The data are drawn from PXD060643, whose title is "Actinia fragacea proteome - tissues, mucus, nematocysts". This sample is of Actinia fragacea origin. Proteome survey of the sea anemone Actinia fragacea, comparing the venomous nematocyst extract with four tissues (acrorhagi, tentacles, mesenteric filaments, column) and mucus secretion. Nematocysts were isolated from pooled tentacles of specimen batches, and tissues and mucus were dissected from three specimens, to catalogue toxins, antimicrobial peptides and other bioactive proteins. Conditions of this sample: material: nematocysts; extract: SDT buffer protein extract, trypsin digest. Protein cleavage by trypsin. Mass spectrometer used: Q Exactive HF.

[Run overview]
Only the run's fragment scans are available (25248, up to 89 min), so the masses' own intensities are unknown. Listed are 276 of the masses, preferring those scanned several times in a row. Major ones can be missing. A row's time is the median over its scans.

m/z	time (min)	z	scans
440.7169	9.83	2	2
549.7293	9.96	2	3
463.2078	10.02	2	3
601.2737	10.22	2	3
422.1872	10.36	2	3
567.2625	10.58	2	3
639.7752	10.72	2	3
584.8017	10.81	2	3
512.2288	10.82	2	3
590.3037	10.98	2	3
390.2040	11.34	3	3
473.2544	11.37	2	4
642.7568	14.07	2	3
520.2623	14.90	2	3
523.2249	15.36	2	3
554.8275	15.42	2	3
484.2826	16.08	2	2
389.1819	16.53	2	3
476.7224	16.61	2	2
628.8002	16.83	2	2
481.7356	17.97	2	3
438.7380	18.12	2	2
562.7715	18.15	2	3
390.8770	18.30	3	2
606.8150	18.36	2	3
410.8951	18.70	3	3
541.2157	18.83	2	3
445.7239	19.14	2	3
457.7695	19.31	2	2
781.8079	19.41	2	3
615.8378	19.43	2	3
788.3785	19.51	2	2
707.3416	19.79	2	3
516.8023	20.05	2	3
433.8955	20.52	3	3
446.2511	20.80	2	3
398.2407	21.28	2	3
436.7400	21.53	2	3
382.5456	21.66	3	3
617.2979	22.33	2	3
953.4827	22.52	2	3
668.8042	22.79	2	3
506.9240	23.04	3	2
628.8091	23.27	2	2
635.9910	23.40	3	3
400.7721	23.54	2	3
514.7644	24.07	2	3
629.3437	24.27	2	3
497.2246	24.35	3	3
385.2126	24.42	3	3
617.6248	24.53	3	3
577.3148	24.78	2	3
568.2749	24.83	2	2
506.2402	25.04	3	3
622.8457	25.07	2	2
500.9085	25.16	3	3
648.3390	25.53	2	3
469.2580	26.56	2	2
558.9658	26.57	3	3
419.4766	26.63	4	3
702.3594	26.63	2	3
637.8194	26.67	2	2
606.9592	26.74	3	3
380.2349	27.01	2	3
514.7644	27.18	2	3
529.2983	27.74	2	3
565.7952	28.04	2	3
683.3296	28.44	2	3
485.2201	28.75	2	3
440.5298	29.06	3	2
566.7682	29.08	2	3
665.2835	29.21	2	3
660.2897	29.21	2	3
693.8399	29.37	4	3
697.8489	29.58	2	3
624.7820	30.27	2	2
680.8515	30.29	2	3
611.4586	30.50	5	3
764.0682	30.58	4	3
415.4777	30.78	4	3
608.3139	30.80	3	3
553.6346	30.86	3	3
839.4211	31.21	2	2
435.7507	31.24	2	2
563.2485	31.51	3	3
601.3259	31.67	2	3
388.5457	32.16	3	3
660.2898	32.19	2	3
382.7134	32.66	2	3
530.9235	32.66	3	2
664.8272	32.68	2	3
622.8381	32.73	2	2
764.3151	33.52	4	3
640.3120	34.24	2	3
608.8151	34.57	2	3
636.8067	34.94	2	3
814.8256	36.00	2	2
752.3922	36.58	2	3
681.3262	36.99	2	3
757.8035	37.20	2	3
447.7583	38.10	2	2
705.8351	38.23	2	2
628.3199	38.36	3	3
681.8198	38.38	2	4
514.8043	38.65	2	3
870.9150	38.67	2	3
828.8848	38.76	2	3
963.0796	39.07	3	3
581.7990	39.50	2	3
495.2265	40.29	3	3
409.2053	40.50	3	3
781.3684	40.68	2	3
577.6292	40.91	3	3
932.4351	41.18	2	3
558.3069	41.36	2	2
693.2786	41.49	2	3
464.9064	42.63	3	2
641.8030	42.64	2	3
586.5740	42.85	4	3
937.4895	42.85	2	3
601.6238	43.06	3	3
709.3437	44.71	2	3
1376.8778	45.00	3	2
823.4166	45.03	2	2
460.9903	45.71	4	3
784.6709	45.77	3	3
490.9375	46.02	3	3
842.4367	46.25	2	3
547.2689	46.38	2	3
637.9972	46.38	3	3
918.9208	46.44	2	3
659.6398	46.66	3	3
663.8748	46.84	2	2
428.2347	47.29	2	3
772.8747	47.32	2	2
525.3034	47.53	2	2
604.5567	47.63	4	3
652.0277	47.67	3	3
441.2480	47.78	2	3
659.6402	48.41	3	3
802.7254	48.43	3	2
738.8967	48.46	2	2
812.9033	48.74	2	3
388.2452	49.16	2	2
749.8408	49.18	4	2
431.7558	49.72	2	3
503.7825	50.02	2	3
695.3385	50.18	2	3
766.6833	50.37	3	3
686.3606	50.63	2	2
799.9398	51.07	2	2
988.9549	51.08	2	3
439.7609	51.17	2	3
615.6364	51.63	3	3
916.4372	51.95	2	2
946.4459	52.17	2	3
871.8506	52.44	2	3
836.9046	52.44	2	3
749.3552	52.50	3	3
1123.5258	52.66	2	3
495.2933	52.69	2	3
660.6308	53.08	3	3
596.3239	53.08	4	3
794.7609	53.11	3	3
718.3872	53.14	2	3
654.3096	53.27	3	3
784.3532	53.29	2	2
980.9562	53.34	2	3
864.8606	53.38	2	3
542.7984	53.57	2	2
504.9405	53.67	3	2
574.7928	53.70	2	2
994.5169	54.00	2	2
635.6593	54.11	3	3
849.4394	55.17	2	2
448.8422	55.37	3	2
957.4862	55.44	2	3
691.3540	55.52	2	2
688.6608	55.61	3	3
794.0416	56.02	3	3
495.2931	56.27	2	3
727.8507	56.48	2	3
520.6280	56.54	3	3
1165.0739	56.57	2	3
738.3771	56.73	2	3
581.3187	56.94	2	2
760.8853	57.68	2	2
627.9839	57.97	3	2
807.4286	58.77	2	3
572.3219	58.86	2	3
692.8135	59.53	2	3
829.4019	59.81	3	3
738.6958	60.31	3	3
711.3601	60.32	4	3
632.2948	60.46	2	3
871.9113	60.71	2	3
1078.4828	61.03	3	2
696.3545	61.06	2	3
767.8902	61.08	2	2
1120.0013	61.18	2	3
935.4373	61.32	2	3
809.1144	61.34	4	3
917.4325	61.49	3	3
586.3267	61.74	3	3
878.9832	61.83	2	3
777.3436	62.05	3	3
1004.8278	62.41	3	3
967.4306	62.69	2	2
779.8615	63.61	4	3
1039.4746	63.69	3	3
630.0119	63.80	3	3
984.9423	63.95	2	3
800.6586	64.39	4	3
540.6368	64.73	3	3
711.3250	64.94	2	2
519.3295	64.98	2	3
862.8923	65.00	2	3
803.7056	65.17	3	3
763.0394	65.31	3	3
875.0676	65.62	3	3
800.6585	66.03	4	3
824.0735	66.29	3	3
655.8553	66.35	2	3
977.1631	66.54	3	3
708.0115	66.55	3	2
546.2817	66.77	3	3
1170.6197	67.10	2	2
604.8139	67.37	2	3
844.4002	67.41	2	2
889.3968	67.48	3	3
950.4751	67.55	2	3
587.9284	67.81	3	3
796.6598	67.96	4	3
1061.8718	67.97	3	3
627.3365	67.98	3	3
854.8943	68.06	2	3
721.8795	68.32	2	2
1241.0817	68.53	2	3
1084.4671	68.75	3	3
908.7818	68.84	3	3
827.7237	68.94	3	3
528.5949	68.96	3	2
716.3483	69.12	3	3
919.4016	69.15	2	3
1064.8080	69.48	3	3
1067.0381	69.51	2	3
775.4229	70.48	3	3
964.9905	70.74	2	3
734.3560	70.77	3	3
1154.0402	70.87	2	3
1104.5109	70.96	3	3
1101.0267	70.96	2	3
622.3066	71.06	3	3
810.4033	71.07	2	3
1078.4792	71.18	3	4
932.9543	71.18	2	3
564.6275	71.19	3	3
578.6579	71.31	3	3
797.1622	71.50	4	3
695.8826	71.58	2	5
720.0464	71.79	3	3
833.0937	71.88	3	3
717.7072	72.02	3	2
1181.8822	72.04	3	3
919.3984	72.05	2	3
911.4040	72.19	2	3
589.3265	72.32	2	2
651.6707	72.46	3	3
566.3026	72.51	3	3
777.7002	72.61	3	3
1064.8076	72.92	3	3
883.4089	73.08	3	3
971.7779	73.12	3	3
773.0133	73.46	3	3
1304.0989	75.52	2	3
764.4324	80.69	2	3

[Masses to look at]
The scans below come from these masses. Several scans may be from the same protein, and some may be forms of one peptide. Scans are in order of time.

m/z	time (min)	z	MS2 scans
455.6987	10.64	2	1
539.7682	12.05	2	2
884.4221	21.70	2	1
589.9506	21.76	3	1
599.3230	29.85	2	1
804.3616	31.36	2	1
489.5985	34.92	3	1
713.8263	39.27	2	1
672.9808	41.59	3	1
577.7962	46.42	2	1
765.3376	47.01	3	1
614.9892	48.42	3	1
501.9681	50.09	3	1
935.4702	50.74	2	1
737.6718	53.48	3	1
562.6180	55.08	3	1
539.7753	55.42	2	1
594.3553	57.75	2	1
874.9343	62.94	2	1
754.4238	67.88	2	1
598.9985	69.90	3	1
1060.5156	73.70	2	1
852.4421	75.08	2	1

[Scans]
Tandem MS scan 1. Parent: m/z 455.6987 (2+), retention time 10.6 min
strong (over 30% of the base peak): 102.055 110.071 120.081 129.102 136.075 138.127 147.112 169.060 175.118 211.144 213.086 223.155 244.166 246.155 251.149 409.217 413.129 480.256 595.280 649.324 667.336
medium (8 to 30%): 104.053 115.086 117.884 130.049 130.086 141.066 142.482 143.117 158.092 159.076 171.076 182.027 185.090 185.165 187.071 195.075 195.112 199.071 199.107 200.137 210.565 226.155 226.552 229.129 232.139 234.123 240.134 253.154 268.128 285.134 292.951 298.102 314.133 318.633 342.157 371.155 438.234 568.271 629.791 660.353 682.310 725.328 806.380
Candidate peptides:
- EGEDAYAR (99%)
From: Polypeptide N-acetylgalactosaminyltransferase (LOC116300185, A0A6P8I9Y4, Actinia tenebrosa)
Matched peaks: a1 102.055; Y immonium 136.075; y1-17 158.092; a2 159.076; b2-18 169.060; y1 175.118; b2 187.071; y2-17 229.129; y2 246.155; b3-18 298.102; y3 409.217; b4-18 413.129; y4 480.256; y5 595.280

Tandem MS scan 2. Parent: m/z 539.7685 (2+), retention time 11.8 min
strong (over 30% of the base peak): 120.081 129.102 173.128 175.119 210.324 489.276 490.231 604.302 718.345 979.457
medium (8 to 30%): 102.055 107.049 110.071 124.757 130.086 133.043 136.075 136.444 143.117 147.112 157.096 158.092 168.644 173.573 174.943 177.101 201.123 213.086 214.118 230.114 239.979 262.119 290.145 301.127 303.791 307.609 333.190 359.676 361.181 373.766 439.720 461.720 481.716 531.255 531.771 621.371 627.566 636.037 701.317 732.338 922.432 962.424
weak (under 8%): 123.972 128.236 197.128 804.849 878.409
Candidate peptides:
- VGGFNDKADR (99%)
From: a variant or close relative of Uncharacterized protein LOC116298543 (LOC116298543, A0A6P8ICS9, Actinia tenebrosa)
Matched peaks: F immonium 120.081; a2 129.102; b2 157.096; y1-17 158.092; y1 175.119; b3 214.118; internal-FN 262.119; y2 290.145; a4 333.190; b7^2+ 359.676; b4 361.181; y8^2+ 461.720; y9-17^2+ 481.716; y4 489.276; y9^2+ 490.231; precursor-17^2+ 531.255; y5 604.302; b7-17 701.317; b7 718.345; y8 922.432; y9-17 962.424; y9 979.457

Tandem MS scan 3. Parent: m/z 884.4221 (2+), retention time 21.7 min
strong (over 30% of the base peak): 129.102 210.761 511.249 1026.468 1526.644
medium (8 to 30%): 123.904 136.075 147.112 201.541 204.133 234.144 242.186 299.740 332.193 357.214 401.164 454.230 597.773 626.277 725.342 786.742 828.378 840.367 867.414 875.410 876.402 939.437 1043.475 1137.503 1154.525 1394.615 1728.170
Candidate peptides:
- LKDEQQSVDVDGGYSK (99%)
From: Uncharacterized protein LOC116298543 (LOC116298543, A0A6P8ICS9, Actinia tenebrosa)
Matched peaks: y1-18 129.102; Y immonium 136.075; y1 147.112; y2 234.144; b2 242.186; b3 357.214; y4 454.230; y5 511.249; y6 626.277; y7 725.342; y8 840.367; precursor-18^2+ 875.410; y9 939.437; y10 1026.468; y11-17 1137.503; y11 1154.525; y13-17 1394.615; y14 1526.644

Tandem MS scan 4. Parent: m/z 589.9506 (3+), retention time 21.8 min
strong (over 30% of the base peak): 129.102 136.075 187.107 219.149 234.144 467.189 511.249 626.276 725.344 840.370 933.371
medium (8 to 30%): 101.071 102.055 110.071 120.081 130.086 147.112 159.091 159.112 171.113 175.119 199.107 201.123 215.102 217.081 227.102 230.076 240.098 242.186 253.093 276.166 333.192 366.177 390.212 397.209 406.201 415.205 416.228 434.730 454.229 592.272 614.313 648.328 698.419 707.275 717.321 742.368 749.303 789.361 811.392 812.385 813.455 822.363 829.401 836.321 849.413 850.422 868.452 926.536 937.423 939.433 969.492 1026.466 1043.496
Same neutral mass as scan 3, in a different charge state and at about the same time. Shared peaks include that scan's y2, y4, y5, y6, y7, y8, y9 and y10.
Candidate peptides:
- LKDEQQSVDVDGGYSK (99%)
From: Uncharacterized protein LOC116298543 (LOC116298543, A0A6P8ICS9, Actinia tenebrosa)
Matched peaks: Q immonium 101.071; E immonium 102.055; y1-18 129.102; y1-17 130.086; Y immonium 136.075; y1 147.112; internal-SV-28 159.112; internal-SV 187.107; y3^2+ 199.107; internal-VD 215.102; internal-DGG 230.076; y2 234.144; b2 242.186; y3 397.209; b7-18^2+ 406.201; b7^2+ 415.205; y4 454.229; y5 511.249; b5 614.313; y6 626.276; y7 725.344; b6 742.368; b7-18 811.392; y8-18 822.363; b7 829.401; y8 840.370; y9 939.433; y10 1026.466; b9 1043.496

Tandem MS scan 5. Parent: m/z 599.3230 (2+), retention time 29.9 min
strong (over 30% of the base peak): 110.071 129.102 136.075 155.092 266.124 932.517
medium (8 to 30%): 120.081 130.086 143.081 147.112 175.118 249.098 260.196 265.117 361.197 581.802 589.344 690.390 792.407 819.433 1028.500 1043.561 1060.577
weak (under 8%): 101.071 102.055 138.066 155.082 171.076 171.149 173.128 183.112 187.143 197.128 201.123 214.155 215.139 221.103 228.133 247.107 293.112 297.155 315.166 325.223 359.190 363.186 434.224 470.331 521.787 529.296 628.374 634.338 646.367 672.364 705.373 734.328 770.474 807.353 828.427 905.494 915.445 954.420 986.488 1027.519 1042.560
Candidate peptides:
- HQLETPFVAR (99%)
From: Uncharacterized protein LOC116298543 (LOC116298543, A0A6P8ICS9, Actinia tenebrosa)
Matched peaks: Q immonium 101.071; E immonium 102.055; H immonium 110.071; F immonium 120.081; y1 175.118; b2-17 249.098; b2 266.124; b3-18 361.197; y9-18^2+ 521.787; y5 589.344; y6 690.390; y7 819.433; y8 932.517; y9-18 1042.560; y9 1060.577
Looks chimeric with: EYLSATVASEK [z=2] - y1 147.112; b2 293.112; y3 363.186; y4 434.224; y6 634.338; y7 705.373; y8 792.407; y9 905.494

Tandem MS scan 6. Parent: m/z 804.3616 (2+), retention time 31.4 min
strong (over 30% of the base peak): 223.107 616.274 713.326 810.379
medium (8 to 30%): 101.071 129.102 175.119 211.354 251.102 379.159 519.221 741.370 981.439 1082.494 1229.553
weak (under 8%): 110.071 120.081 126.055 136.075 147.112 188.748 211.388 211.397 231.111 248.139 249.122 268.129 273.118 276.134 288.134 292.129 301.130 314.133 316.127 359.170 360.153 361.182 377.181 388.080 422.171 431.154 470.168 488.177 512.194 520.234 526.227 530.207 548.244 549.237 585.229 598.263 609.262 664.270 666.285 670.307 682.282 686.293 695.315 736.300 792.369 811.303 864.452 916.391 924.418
Candidate peptides:
- SYQFTGNPPPPC[+57.0215]DK (99%)
From: Uncharacterized protein LOC116298543 (LOC116298543, A0A6P8ICS9, Actinia tenebrosa)
Matched peaks: Q immonium 101.071; F immonium 120.081; y1-18 129.102; Y immonium 136.075; y1 147.112; a2 223.107; internal-FT-18 231.111; internal-QF-28 248.139; internal-FT 249.122; b2 251.102; internal-TGN 273.118; internal-QF 276.134; internal-YQ 292.129; internal-QFT-18 359.170; internal-QFT 377.181; b3 379.159; y3 422.171; internal-PPC[+57.0215]D 470.168; y4 519.221; b4 526.227; y5-18 598.263; b5-18 609.262; y5 616.274; internal-PPPPC[+57.0215]D 664.270; b6-18 666.285; y12-18^2+ 670.307; y6-18 695.315; y6 713.326; y7-18 792.369; y7 810.379; y8 924.418; y9 981.439; y10 1082.494; y11 1229.553

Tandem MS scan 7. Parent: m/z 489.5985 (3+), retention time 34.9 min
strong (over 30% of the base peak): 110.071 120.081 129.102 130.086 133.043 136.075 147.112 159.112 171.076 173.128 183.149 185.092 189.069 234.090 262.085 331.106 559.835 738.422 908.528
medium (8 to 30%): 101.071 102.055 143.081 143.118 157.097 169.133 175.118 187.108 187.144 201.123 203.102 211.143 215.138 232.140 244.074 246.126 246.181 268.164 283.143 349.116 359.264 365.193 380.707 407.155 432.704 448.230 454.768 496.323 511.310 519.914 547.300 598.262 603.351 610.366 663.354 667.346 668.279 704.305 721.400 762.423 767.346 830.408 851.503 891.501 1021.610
Candidate peptides:
- C[+57.0215]TSPLGLQNHLVK (99%)
From: Uncharacterized protein LOC116298543 (LOC116298543, A0A6P8ICS9, Actinia tenebrosa)
Matched peaks: Q immonium 101.071; H immonium 110.071; y1-18 129.102; y1-17 130.086; a1 133.043; y1 147.112; internal-SP-28 157.097; internal-PL-28 183.149; internal-SP 185.092; internal-PL 211.143; a2 234.090; b2-18 244.074; y2 246.181; b2 262.085; internal-PLG 268.164; b3-18 331.106; b3 349.116; y3 359.264; internal-NHL 365.193; y8^2+ 454.768; y4 496.323; y9^2+ 511.310; y10^2+ 559.835; b6-18 598.262; y11^2+ 603.351; y5 610.366; y6-17 721.400; y6 738.422; y7 851.503; y8-17 891.501; y8 908.528; y9 1021.610

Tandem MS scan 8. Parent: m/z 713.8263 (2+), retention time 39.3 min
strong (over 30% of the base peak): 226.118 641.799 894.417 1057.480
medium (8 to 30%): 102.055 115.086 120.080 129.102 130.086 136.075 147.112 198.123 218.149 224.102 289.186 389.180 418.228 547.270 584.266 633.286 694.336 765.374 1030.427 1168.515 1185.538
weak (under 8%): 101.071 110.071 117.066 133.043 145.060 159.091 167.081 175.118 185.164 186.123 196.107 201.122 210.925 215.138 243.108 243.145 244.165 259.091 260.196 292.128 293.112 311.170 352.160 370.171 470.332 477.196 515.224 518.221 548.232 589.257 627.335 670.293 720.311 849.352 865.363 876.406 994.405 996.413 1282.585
Candidate peptides:
- GSPQYEAFEEAAK (99%)
From: Calsequestrin (LOC116295963, A0A6P8I4Q8, Actinia tenebrosa)
Matched peaks: Q immonium 101.071; E immonium 102.055; a2 117.066; F immonium 120.080; y1-18 129.102; y1-17 130.086; Y immonium 136.075; b2 145.060; y1 147.112; internal-PQ-28 198.123; y2-17 201.122; y2 218.149; b3-18 224.102; internal-PQ 226.118; internal-EE 259.091; y3 289.186; internal-QY 292.128; internal-YE 293.112; b4-18 352.160; b4 370.171; internal-PQY 389.180; y4 418.228; internal-EAFE 477.196; b5-18 515.224; internal-PQYE 518.221; y5 547.270; y10-18^2+ 584.266; internal-PQYEA 589.257; y11-17^2+ 633.286; y11^2+ 641.799; y6 694.336; y7 765.374; y8-18 876.406; y8 894.417; y9 1057.480; y10-17 1168.515; y10 1185.538; y11 1282.585

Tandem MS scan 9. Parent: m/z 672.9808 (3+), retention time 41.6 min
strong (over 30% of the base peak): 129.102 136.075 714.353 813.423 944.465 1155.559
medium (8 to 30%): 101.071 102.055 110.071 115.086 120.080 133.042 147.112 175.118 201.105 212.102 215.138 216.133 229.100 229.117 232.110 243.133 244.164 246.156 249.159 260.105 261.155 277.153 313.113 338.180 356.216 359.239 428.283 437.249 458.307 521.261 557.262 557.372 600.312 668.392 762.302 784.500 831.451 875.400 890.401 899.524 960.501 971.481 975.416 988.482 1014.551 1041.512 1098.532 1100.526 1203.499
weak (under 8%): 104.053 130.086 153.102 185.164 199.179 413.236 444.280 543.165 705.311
Candidate peptides:
- SKEQEC[+57.0215]VGGPMVNYVYR at M+1 (99%)
From: Uncharacterized protein LOC116298543 (LOC116298543, A0A6P8ICS9, Actinia tenebrosa)
Matched peaks: Q immonium 101.071; E immonium 102.055; M immonium 104.053; C(cam) immonium 133.042; Y immonium 136.075; y1 175.118; internal-PM-28 201.105; internal-GGP 212.102; b2 216.133; internal-PM 229.100; internal-C[+57.0215]V-28 232.110; internal-C[+57.0215]V 260.105; y2 338.180; y3 437.249; y8^2+ 521.261; y4 600.312; y5 714.353; b6 762.302; y6 813.423; y7 944.465; b9 975.416; y8 1041.512; y9 1098.532; y10 1155.559; b11 1203.499

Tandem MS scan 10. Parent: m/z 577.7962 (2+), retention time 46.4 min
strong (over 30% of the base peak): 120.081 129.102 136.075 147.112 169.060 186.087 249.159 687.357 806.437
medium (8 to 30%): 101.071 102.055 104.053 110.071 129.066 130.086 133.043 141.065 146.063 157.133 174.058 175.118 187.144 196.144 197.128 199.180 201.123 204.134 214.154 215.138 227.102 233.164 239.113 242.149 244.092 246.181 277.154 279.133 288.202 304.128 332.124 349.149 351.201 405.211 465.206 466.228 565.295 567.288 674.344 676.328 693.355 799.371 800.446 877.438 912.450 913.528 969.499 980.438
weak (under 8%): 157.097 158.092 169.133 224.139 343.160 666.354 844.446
Candidate peptides:
- GQYLQVDFGK (99%)
From: Uncharacterized protein LOC116298543 (LOC116298543, A0A6P8ICS9, Actinia tenebrosa)
Matched peaks: Q immonium 101.071; F immonium 120.081; y1-18 129.102; y1-17 130.086; Y immonium 136.075; y1 147.112; a2 158.092; b2-17 169.060; b2 186.087; y2 204.134; internal-LQ-28 214.154; internal-LQ 242.149; internal-YL-28 249.159; internal-YL 277.154; b3-17 332.124; internal-QVD 343.160; b3 349.149; y3 351.201; internal-QYL 405.211; y4 466.228; y5 565.295; y6-17 676.328; y6 693.355; y7 806.437; y8 969.499

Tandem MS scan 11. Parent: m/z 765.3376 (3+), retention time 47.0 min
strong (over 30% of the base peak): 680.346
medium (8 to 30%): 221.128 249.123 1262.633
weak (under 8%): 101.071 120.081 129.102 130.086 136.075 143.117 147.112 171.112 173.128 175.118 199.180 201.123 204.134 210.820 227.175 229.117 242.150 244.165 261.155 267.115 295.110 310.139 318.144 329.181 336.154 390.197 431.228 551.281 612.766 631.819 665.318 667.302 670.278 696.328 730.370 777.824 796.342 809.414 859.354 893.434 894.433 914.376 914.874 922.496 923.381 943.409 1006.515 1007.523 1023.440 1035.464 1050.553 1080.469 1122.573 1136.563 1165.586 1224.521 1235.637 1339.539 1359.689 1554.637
Candidate peptides:
- TFSLQYSQDGSHFENYEGGK (99%)
From: Uncharacterized protein LOC116298543 (LOC116298543, A0A6P8ICS9, Actinia tenebrosa)
Matched peaks: Q immonium 101.071; F immonium 120.081; y1-18 129.102; y1-17 130.086; Y immonium 136.075; y1 147.112; y2 204.134; a2 221.128; b2 249.123; y3 261.155; b3-18 318.144; internal-SLQ 329.181; b3 336.154; y4 390.197; b4-18 431.228; y11^2+ 612.766; y6 667.302; y12^2+ 670.278; y14^2+ 777.824; y7 796.342; y15^2+ 859.354; y16-18^2+ 914.376; y16-17^2+ 914.874; y16^2+ 923.381; y8 943.409; y18^2+ 1023.440; y9 1080.469; y11 1224.521; y12 1339.539; y14 1554.637
Looks chimeric with: VAPPDQILYQTER [z=2] - b2 171.112; y1 175.118; y5 696.328; y6 809.414; y7 922.496; y8 1050.553; y9 1165.586; y10 1262.633; y11 1359.689

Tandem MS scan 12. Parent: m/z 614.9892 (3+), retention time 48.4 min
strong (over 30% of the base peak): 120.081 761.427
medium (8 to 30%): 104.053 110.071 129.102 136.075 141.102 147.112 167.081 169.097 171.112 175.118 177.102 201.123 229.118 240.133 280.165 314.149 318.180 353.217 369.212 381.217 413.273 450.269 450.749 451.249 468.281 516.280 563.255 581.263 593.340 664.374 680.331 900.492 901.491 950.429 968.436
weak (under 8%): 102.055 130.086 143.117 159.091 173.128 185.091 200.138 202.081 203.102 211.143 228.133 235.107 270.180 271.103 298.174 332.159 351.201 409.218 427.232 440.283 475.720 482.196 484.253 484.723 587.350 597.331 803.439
Candidate peptides:
- DQHTVVSNSLPAAIYAR at M+1 (99%)
From: Uncharacterized protein LOC116298543 (LOC116298543, A0A6P8ICS9, Actinia tenebrosa)
Matched peaks: H immonium 110.071; Y immonium 136.075; y1 175.118; internal-PAA 240.133; internal-SLP-18 280.165; internal-SLP 298.174; b6-17^2+ 332.159; internal-LPAA 353.217; internal-SLPA 369.212; y7^2+ 381.217; y3 409.218; b9-18^2+ 475.720; b4 482.196; b9^2+ 484.723; internal-PAAIY 516.280; b5-18 563.255; b5 581.263; y5 593.340; y6 664.374; b6 680.331; y7 761.427; b9-18 950.429; b9 968.436

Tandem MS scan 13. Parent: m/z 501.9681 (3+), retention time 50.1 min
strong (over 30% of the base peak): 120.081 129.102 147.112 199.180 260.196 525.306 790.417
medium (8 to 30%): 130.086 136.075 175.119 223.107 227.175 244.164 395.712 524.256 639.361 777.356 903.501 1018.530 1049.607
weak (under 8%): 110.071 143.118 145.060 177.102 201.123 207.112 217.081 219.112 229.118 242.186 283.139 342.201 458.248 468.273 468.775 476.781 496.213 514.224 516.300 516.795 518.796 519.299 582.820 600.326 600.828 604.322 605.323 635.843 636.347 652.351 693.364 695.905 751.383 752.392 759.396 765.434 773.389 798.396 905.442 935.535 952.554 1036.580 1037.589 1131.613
Candidate peptides:
- ILLDPPRPLGGDIK (99%)
From: Uncharacterized protein LOC116301558 (LOC116301558, A0A6P8II68, Actinia tenebrosa)
Matched peaks: y1-18 129.102; y1-17 130.086; y1 147.112; a2 199.180; internal-LD-28 201.123; b2 227.175; internal-LD 229.118; y2-18 242.186; y2 260.196; internal-LLD 342.201; y9^2+ 476.781; y10-18^2+ 516.300; y10-17^2+ 516.795; y10^2+ 525.306; y11^2+ 582.820; y12^2+ 639.361; y13^2+ 695.905; y9-17 935.535; y9 952.554; y10 1049.607

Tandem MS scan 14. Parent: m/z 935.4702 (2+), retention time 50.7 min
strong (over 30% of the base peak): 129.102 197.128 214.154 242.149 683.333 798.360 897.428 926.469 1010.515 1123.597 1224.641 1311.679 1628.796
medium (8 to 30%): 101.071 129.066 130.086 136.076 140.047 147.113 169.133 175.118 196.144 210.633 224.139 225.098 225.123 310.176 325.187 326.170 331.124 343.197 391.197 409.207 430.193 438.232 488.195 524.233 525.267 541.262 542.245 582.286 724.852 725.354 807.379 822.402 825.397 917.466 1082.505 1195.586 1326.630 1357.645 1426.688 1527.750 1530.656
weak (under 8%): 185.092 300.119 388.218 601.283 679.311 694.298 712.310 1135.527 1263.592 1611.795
Candidate peptides:
- QITTDSTLLVDTGSQYK (90%)
From: Xaa-Pro aminopeptidase 1-like (LOC116306636, A0A6P8J514, Actinia tenebrosa)
Matched peaks: a1 101.071; y1-18 129.102; y1-17 130.086; Y immonium 136.076; y1 147.113; a2 214.154; b2-18 224.139; b2-17 225.123; b2 242.149; y2 310.176; b3-18 325.187; b3-17 326.170; b3 343.197; y3 438.232; y4 525.267; b5-18 541.262; b5-17 542.245; y5 582.286; y6 683.333; y7 798.360; y8 897.428; precursor-18^2+ 926.469; y9 1010.515; y10 1123.597; y11 1224.641; y12 1311.679; y14 1527.750; y15 1628.796

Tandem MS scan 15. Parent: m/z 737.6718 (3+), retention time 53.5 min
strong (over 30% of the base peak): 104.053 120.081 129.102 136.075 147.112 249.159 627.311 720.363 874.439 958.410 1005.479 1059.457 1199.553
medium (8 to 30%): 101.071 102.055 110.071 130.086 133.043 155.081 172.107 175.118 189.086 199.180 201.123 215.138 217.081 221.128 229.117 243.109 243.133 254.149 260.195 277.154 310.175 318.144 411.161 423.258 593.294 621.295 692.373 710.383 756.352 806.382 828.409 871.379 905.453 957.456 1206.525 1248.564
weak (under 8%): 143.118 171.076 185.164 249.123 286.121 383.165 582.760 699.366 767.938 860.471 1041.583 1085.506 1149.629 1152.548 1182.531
Candidate peptides:
- SGEHPIVPGMFTSDEPGYYK (99%)
From: Xaa-Pro aminopeptidase 1-like (LOC116306636, A0A6P8J514, Actinia tenebrosa)
Matched peaks: E immonium 102.055; M immonium 104.053; H immonium 110.071; F immonium 120.081; y1-18 129.102; y1-17 130.086; Y immonium 136.075; y1 147.112; internal-PG 155.081; internal-TS-18 171.076; internal-TS 189.086; internal-FT-28 221.128; internal-FT 249.123; internal-VPG 254.149; internal-PGM 286.121; y2 310.175; internal-PGY 318.144; a4 383.165; b4 411.161; b6 621.295; y5 627.311; a7 692.373; b7 720.363; y6 756.352; y7 871.379; b9 874.439; y8 958.410; b10 1005.479; y9 1059.457; b11 1152.548; y10 1206.525

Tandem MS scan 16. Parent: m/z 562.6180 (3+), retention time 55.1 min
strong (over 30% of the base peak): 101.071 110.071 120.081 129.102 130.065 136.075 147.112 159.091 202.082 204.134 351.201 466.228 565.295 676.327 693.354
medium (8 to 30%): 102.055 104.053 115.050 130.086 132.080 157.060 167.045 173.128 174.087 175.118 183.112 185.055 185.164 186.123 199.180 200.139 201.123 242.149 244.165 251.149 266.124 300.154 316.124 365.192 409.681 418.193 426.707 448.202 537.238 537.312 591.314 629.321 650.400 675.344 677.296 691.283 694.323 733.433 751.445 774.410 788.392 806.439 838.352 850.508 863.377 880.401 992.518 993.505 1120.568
Candidate peptides:
- SNNIHQWLQVDFGK (99%)
From: Uncharacterized protein LOC116298543 (LOC116298543, A0A6P8ICS9, Actinia tenebrosa)
Matched peaks: Q immonium 101.071; H immonium 110.071; F immonium 120.081; y1-18 129.102; y1-17 130.086; y1 147.112; W immonium 159.091; a2 174.087; b2-17 185.055; y2-18 186.123; b2 202.082; y2 204.134; internal-LQ 242.149; internal-IH 251.149; internal-HQ 266.124; b3 316.124; y3 351.201; internal-NIH 365.192; y4 466.228; y5 565.295; y10^2+ 629.321; y6-18 675.344; b6-17 677.296; y6 693.354; b6 694.323; y7 806.439; b7-17 863.377; b7 880.401; y8 992.518; y9 1120.568

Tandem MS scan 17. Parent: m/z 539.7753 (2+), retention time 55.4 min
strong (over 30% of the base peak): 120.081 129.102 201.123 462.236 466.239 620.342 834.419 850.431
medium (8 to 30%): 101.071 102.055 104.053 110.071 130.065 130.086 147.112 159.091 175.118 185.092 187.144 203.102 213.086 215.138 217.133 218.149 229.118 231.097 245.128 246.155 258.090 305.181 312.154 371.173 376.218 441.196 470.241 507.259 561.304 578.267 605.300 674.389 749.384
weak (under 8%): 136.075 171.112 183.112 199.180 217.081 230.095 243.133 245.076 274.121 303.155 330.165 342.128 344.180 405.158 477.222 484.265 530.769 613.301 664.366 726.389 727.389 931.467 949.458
Candidate peptides:
- DLTELMASAK (99%)
From: Xaa-Pro aminopeptidase 1-like (LOC116306636, A0A6P8J514, Actinia tenebrosa)
Matched peaks: E immonium 102.055; M immonium 104.053; y1-18 129.102; y1-17 130.086; y1 147.112; a2 201.123; y2 218.149; b2 229.118; y5-18^2+ 245.128; y3 305.181; b3-18 312.154; b3 330.165; internal-LTE 344.180; y4 376.218; b4-18 441.196; y5 507.259; precursor-18^2+ 530.769; y6 620.342; y7 749.384; y8 850.431

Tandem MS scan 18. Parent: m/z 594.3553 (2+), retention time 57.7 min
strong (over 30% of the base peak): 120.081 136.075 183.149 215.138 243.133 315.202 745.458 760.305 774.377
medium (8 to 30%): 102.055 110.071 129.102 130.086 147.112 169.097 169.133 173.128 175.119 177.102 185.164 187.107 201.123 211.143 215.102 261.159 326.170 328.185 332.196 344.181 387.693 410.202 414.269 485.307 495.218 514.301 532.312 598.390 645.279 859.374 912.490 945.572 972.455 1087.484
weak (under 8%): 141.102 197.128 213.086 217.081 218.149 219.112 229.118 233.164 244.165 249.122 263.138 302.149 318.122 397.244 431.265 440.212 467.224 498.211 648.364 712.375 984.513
Candidate peptides:
- LETVFLAVPAK (99%)
From: Xaa-Pro aminopeptidase 1-like (LOC116306636, A0A6P8J514, Actinia tenebrosa)
Matched peaks: E immonium 102.055; F immonium 120.081; y1-18 129.102; y1-17 130.086; y1 147.112; y2-17 201.123; a2 215.138; y2 218.149; b2 243.133; y3 315.202; b3-18 326.170; internal-FLA 332.196; b3 344.181; y4-17 397.244; y4 414.269; internal-VFLA 431.265; y5 485.307; y6 598.390; y7 745.458; y9 945.572
Looks chimeric with: VDIVDFYC[+57.0215]R [z=2] - y1 175.119; b2 215.102; b3 328.185; y3 498.211; y4 645.279; y5 760.305; y6 859.374; y7 972.455; y8 1087.484

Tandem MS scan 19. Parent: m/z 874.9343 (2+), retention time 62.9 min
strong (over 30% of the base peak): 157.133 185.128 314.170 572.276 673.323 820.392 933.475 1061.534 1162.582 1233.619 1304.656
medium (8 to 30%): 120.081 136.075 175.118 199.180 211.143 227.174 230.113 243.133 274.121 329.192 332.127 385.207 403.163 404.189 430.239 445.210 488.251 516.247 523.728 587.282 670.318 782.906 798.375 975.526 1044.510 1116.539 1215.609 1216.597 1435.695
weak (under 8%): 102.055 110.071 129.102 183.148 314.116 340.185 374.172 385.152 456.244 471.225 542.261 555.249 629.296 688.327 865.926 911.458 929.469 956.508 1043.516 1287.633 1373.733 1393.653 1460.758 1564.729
Candidate peptides:
- ALEMAATQLFTPAGGDR (99%)
From: Uncharacterized protein LOC116298543 (LOC116298543, A0A6P8ICS9, Actinia tenebrosa)
Matched peaks: E immonium 102.055; F immonium 120.081; a2 157.133; y1 175.118; b2 185.128; internal-TQ 230.113; internal-LE 243.133; internal-MAA 274.121; internal-EMA-18 314.116; b3 314.170; internal-EMA 332.127; internal-LEM 374.172; internal-EMAA 403.163; y4 404.189; b4 445.210; a5 488.251; b5 516.247; y6-17 555.249; y6 572.276; b6 587.282; b7-18 670.318; y7 673.323; b7 688.327; b8-18 798.375; y8 820.392; precursor-18^2+ 865.926; b9-18 911.458; b9 929.469; y9 933.475; y10-18 1043.516; y10-17 1044.510; y10 1061.534; y11 1162.582; y12-18 1215.609; y12-17 1216.597; y12 1233.619; y13-17 1287.633; y13 1304.656; y14 1435.695; y15 1564.729

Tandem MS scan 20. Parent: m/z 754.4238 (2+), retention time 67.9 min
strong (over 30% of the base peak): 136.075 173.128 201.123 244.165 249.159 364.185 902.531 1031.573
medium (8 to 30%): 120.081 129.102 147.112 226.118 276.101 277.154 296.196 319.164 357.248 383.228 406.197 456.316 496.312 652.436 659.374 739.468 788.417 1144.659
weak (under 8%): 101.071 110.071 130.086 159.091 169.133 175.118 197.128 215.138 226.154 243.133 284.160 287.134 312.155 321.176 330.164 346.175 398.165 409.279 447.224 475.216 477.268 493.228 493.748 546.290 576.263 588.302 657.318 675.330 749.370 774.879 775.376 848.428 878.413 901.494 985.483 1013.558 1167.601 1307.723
Candidate peptides:
- SLYLEYSPVVLPK (99%)
From: Xaa-Pro aminopeptidase 1-like (LOC116306636, A0A6P8J514, Actinia tenebrosa)
Matched peaks: y1-18 129.102; y1-17 130.086; Y immonium 136.075; y1 147.112; internal-PV-28 169.133; a2 173.128; internal-PV 197.128; b2 201.123; internal-LE-28 215.138; y2-18 226.154; internal-LE 243.133; y2 244.165; internal-LY-28 249.159; internal-LY 277.154; internal-SPV 284.160; internal-PVV 296.196; b3-18 346.175; y3 357.248; b3 364.185; internal-SPVV 383.228; internal-YLE 406.197; internal-PVVL 409.279; internal-YSPV 447.224; y4 456.316; b4 477.268; internal-LEYS 493.228; b5-18 588.302; y6 652.436; y7 739.468; y8 902.531; y9-18 1013.558; y9 1031.573; y10 1144.659; y11 1307.723

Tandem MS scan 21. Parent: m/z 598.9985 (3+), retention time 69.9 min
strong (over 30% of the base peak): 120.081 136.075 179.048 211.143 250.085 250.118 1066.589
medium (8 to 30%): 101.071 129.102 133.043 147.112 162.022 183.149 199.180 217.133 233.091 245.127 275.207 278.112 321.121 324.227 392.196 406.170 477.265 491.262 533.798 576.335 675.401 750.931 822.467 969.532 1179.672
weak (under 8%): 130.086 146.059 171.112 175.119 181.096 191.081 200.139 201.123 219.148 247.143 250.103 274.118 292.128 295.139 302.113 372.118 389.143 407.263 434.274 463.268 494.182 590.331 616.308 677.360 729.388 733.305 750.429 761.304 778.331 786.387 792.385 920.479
Candidate peptides:
- NYQPLIPFFVVSDKK (99%)
From: Calsequestrin (LOC116295963, A0A6P8I4Q8, Actinia tenebrosa)
Matched peaks: Q immonium 101.071; F immonium 120.081; y1-18 129.102; y1-17 130.086; Y immonium 136.075; y1 147.112; internal-PL-28 183.149; internal-PL 211.143; internal-PF-28 217.133; internal-FV-28 219.148; internal-PF 245.127; internal-FV 247.143; a2 250.118; y2 275.207; b2 278.112; internal-YQ 292.128; internal-PLI 324.227; b3-17 389.143; internal-PFF 392.196; b3 406.170; y4 477.265; internal-PFFV 491.262; y9^2+ 533.798; y5 576.335; internal-PFFVV 590.331; b5 616.308; y6 675.401; internal-PFFVVS 677.360; b6 729.388; y13-18^2+ 750.429; y13-17^2+ 750.931; y7 822.467; y8 969.532; y9 1066.589; y10 1179.672

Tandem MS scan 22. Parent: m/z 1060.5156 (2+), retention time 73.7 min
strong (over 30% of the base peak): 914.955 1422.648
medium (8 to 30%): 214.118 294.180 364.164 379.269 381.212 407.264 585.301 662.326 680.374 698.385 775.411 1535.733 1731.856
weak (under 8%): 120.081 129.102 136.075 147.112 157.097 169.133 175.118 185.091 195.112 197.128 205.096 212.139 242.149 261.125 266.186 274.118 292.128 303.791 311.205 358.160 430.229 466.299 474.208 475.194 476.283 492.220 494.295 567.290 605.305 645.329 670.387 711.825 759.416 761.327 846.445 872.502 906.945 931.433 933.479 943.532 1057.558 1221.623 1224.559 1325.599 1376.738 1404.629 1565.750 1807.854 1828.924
Candidate peptides:
- GFSPPVIPTC[+57.0215]MSALGLQC[+57.0215]GK (99%)
From: Uncharacterized protein LOC116298543 (LOC116298543, A0A6P8ICS9, Actinia tenebrosa)
Matched peaks: F immonium 120.081; y1-18 129.102; y1 147.112; internal-SP-28 157.097; internal-PV-28 169.133; internal-SP 185.091; internal-PP 195.112; internal-PV 197.128; b2 205.096; internal-LQ 242.149; b3-18 274.118; b3 292.128; internal-PPV 294.180; y3 364.164; internal-SPPV 381.212; internal-PPVI 407.264; y4-18 474.208; y4-17 475.194; y4 492.220; b6-18 567.290; b6 585.301; y5 605.305; y6 662.326; a7 670.387; b7-18 680.374; b7 698.385; y13^2+ 711.825; y7 775.411; y8 846.445; y17^2+ 914.955; y9 933.479; y11 1224.559; y12 1325.599; y13-18 1404.629; y13 1422.648; y14 1535.733; y16 1731.856

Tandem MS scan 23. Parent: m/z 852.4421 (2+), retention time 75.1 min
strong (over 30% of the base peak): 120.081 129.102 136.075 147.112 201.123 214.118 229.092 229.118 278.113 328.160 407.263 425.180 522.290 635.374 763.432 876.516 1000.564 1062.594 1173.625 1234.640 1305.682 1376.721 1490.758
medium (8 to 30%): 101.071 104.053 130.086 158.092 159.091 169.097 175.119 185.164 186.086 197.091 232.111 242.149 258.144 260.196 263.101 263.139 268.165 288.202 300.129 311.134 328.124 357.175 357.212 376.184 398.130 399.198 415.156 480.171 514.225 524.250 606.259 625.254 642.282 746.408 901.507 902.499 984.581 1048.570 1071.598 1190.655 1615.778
Candidate peptides:
- VNNADQWLQIDFLK (99%)
From: Uncharacterized protein LOC116298543 (LOC116298543, A0A6P8ICS9, Actinia tenebrosa)
Matched peaks: Q immonium 101.071; F immonium 120.081; y1-18 129.102; y1-17 130.086; y1 147.112; internal-NA-28 158.092; W immonium 159.091; internal-NA 186.086; b2-17 197.091; internal-ID-28 201.123; b2 214.118; internal-NN 229.092; internal-ID 229.118; internal-LQ 242.149; y2 260.196; internal-DF 263.101; internal-NNA 300.129; b3-17 311.134; b3 328.160; internal-QID 357.175; internal-IDF 376.184; b4 399.198; y3 407.263; internal-NNAD 415.156; b5 514.225; y4 522.290; b6-17 625.254; y5 635.374; b6 642.282; y6-17 746.408; y6 763.432; y7 876.516; y8 1062.594; y9-17 1173.625; y9 1190.655; y10 1305.682; y11 1376.721; y12 1490.758

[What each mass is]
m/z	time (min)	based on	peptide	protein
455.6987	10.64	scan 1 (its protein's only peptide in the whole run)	EGEDAYAR	Polypeptide N-acetylgalactosaminyltransferase (A0A6P8I9Y4) (rests on one peptide)
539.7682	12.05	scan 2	VGGFNDKADR	a variant or close relative of Uncharacterized protein LOC116298543 (A0A6P8ICS9)
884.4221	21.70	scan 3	LKDEQQSVDVDGGYSK	Uncharacterized protein LOC116298543 (A0A6P8ICS9)
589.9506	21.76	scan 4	LKDEQQSVDVDGGYSK	Uncharacterized protein LOC116298543 (A0A6P8ICS9)
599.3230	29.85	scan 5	HQLETPFVAR	Uncharacterized protein LOC116298543 (A0A6P8ICS9)
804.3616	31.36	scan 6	SYQFTGNPPPPC[+57.0215]DK	Uncharacterized protein LOC116298543 (A0A6P8ICS9)
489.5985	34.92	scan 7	C[+57.0215]TSPLGLQNHLVK	Uncharacterized protein LOC116298543 (A0A6P8ICS9)
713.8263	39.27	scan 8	GSPQYEAFEEAAK	Calsequestrin (A0A6P8I4Q8)
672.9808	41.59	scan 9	SKEQEC[+57.0215]VGGPMVNYVYR at M+1	Uncharacterized protein LOC116298543 (A0A6P8ICS9)
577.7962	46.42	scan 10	GQYLQVDFGK	Uncharacterized protein LOC116298543 (A0A6P8ICS9)
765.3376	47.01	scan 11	TFSLQYSQDGSHFENYEGGK	Uncharacterized protein LOC116298543 (A0A6P8ICS9)
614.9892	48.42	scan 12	DQHTVVSNSLPAAIYAR at M+1	Uncharacterized protein LOC116298543 (A0A6P8ICS9)
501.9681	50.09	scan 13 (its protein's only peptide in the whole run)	ILLDPPRPLGGDIK	Uncharacterized protein LOC116301558 (A0A6P8II68) (rests on one peptide)
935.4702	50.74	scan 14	QITTDSTLLVDTGSQYK	Xaa-Pro aminopeptidase 1-like (A0A6P8J514)
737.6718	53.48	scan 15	SGEHPIVPGMFTSDEPGYYK	Xaa-Pro aminopeptidase 1-like (A0A6P8J514)
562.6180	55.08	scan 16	SNNIHQWLQVDFGK	Uncharacterized protein LOC116298543 (A0A6P8ICS9)
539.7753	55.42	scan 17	DLTELMASAK	Xaa-Pro aminopeptidase 1-like (A0A6P8J514)
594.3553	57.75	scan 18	LETVFLAVPAK	Xaa-Pro aminopeptidase 1-like (A0A6P8J514)
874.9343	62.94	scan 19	ALEMAATQLFTPAGGDR	Uncharacterized protein LOC116298543 (A0A6P8ICS9)
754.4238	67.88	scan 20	SLYLEYSPVVLPK	Xaa-Pro aminopeptidase 1-like (A0A6P8J514)
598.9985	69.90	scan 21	NYQPLIPFFVVSDKK	Calsequestrin (A0A6P8I4Q8)
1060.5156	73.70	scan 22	GFSPPVIPTC[+57.0215]MSALGLQC[+57.0215]GK	Uncharacterized protein LOC116298543 (A0A6P8ICS9)
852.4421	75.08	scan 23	VNNADQWLQIDFLK	Uncharacterized protein LOC116298543 (A0A6P8ICS9)

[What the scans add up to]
- Scans 2, 3, 4, 5, 6, 7, 9, 10, 11, 12, 16, 19, 22 and 23: 13 peptides of Uncharacterized protein LOC116298543 (LOC116298543, A0A6P8ICS9, Actinia tenebrosa) or of its close relatives.
- Scans 8 and 21: 2 peptides of Calsequestrin (LOC116295963, A0A6P8I4Q8, Actinia tenebrosa). These scans cover residues 187-214 of its 425 residues.
- Scans 14, 15, 17, 18 and 20: 5 peptides of Xaa-Pro aminopeptidase 1-like (LOC116306636, A0A6P8J514, Actinia tenebrosa). These scans cover residues 365-377, 416-425, 465-481, 571-590 and 598-608 of its 709 residues.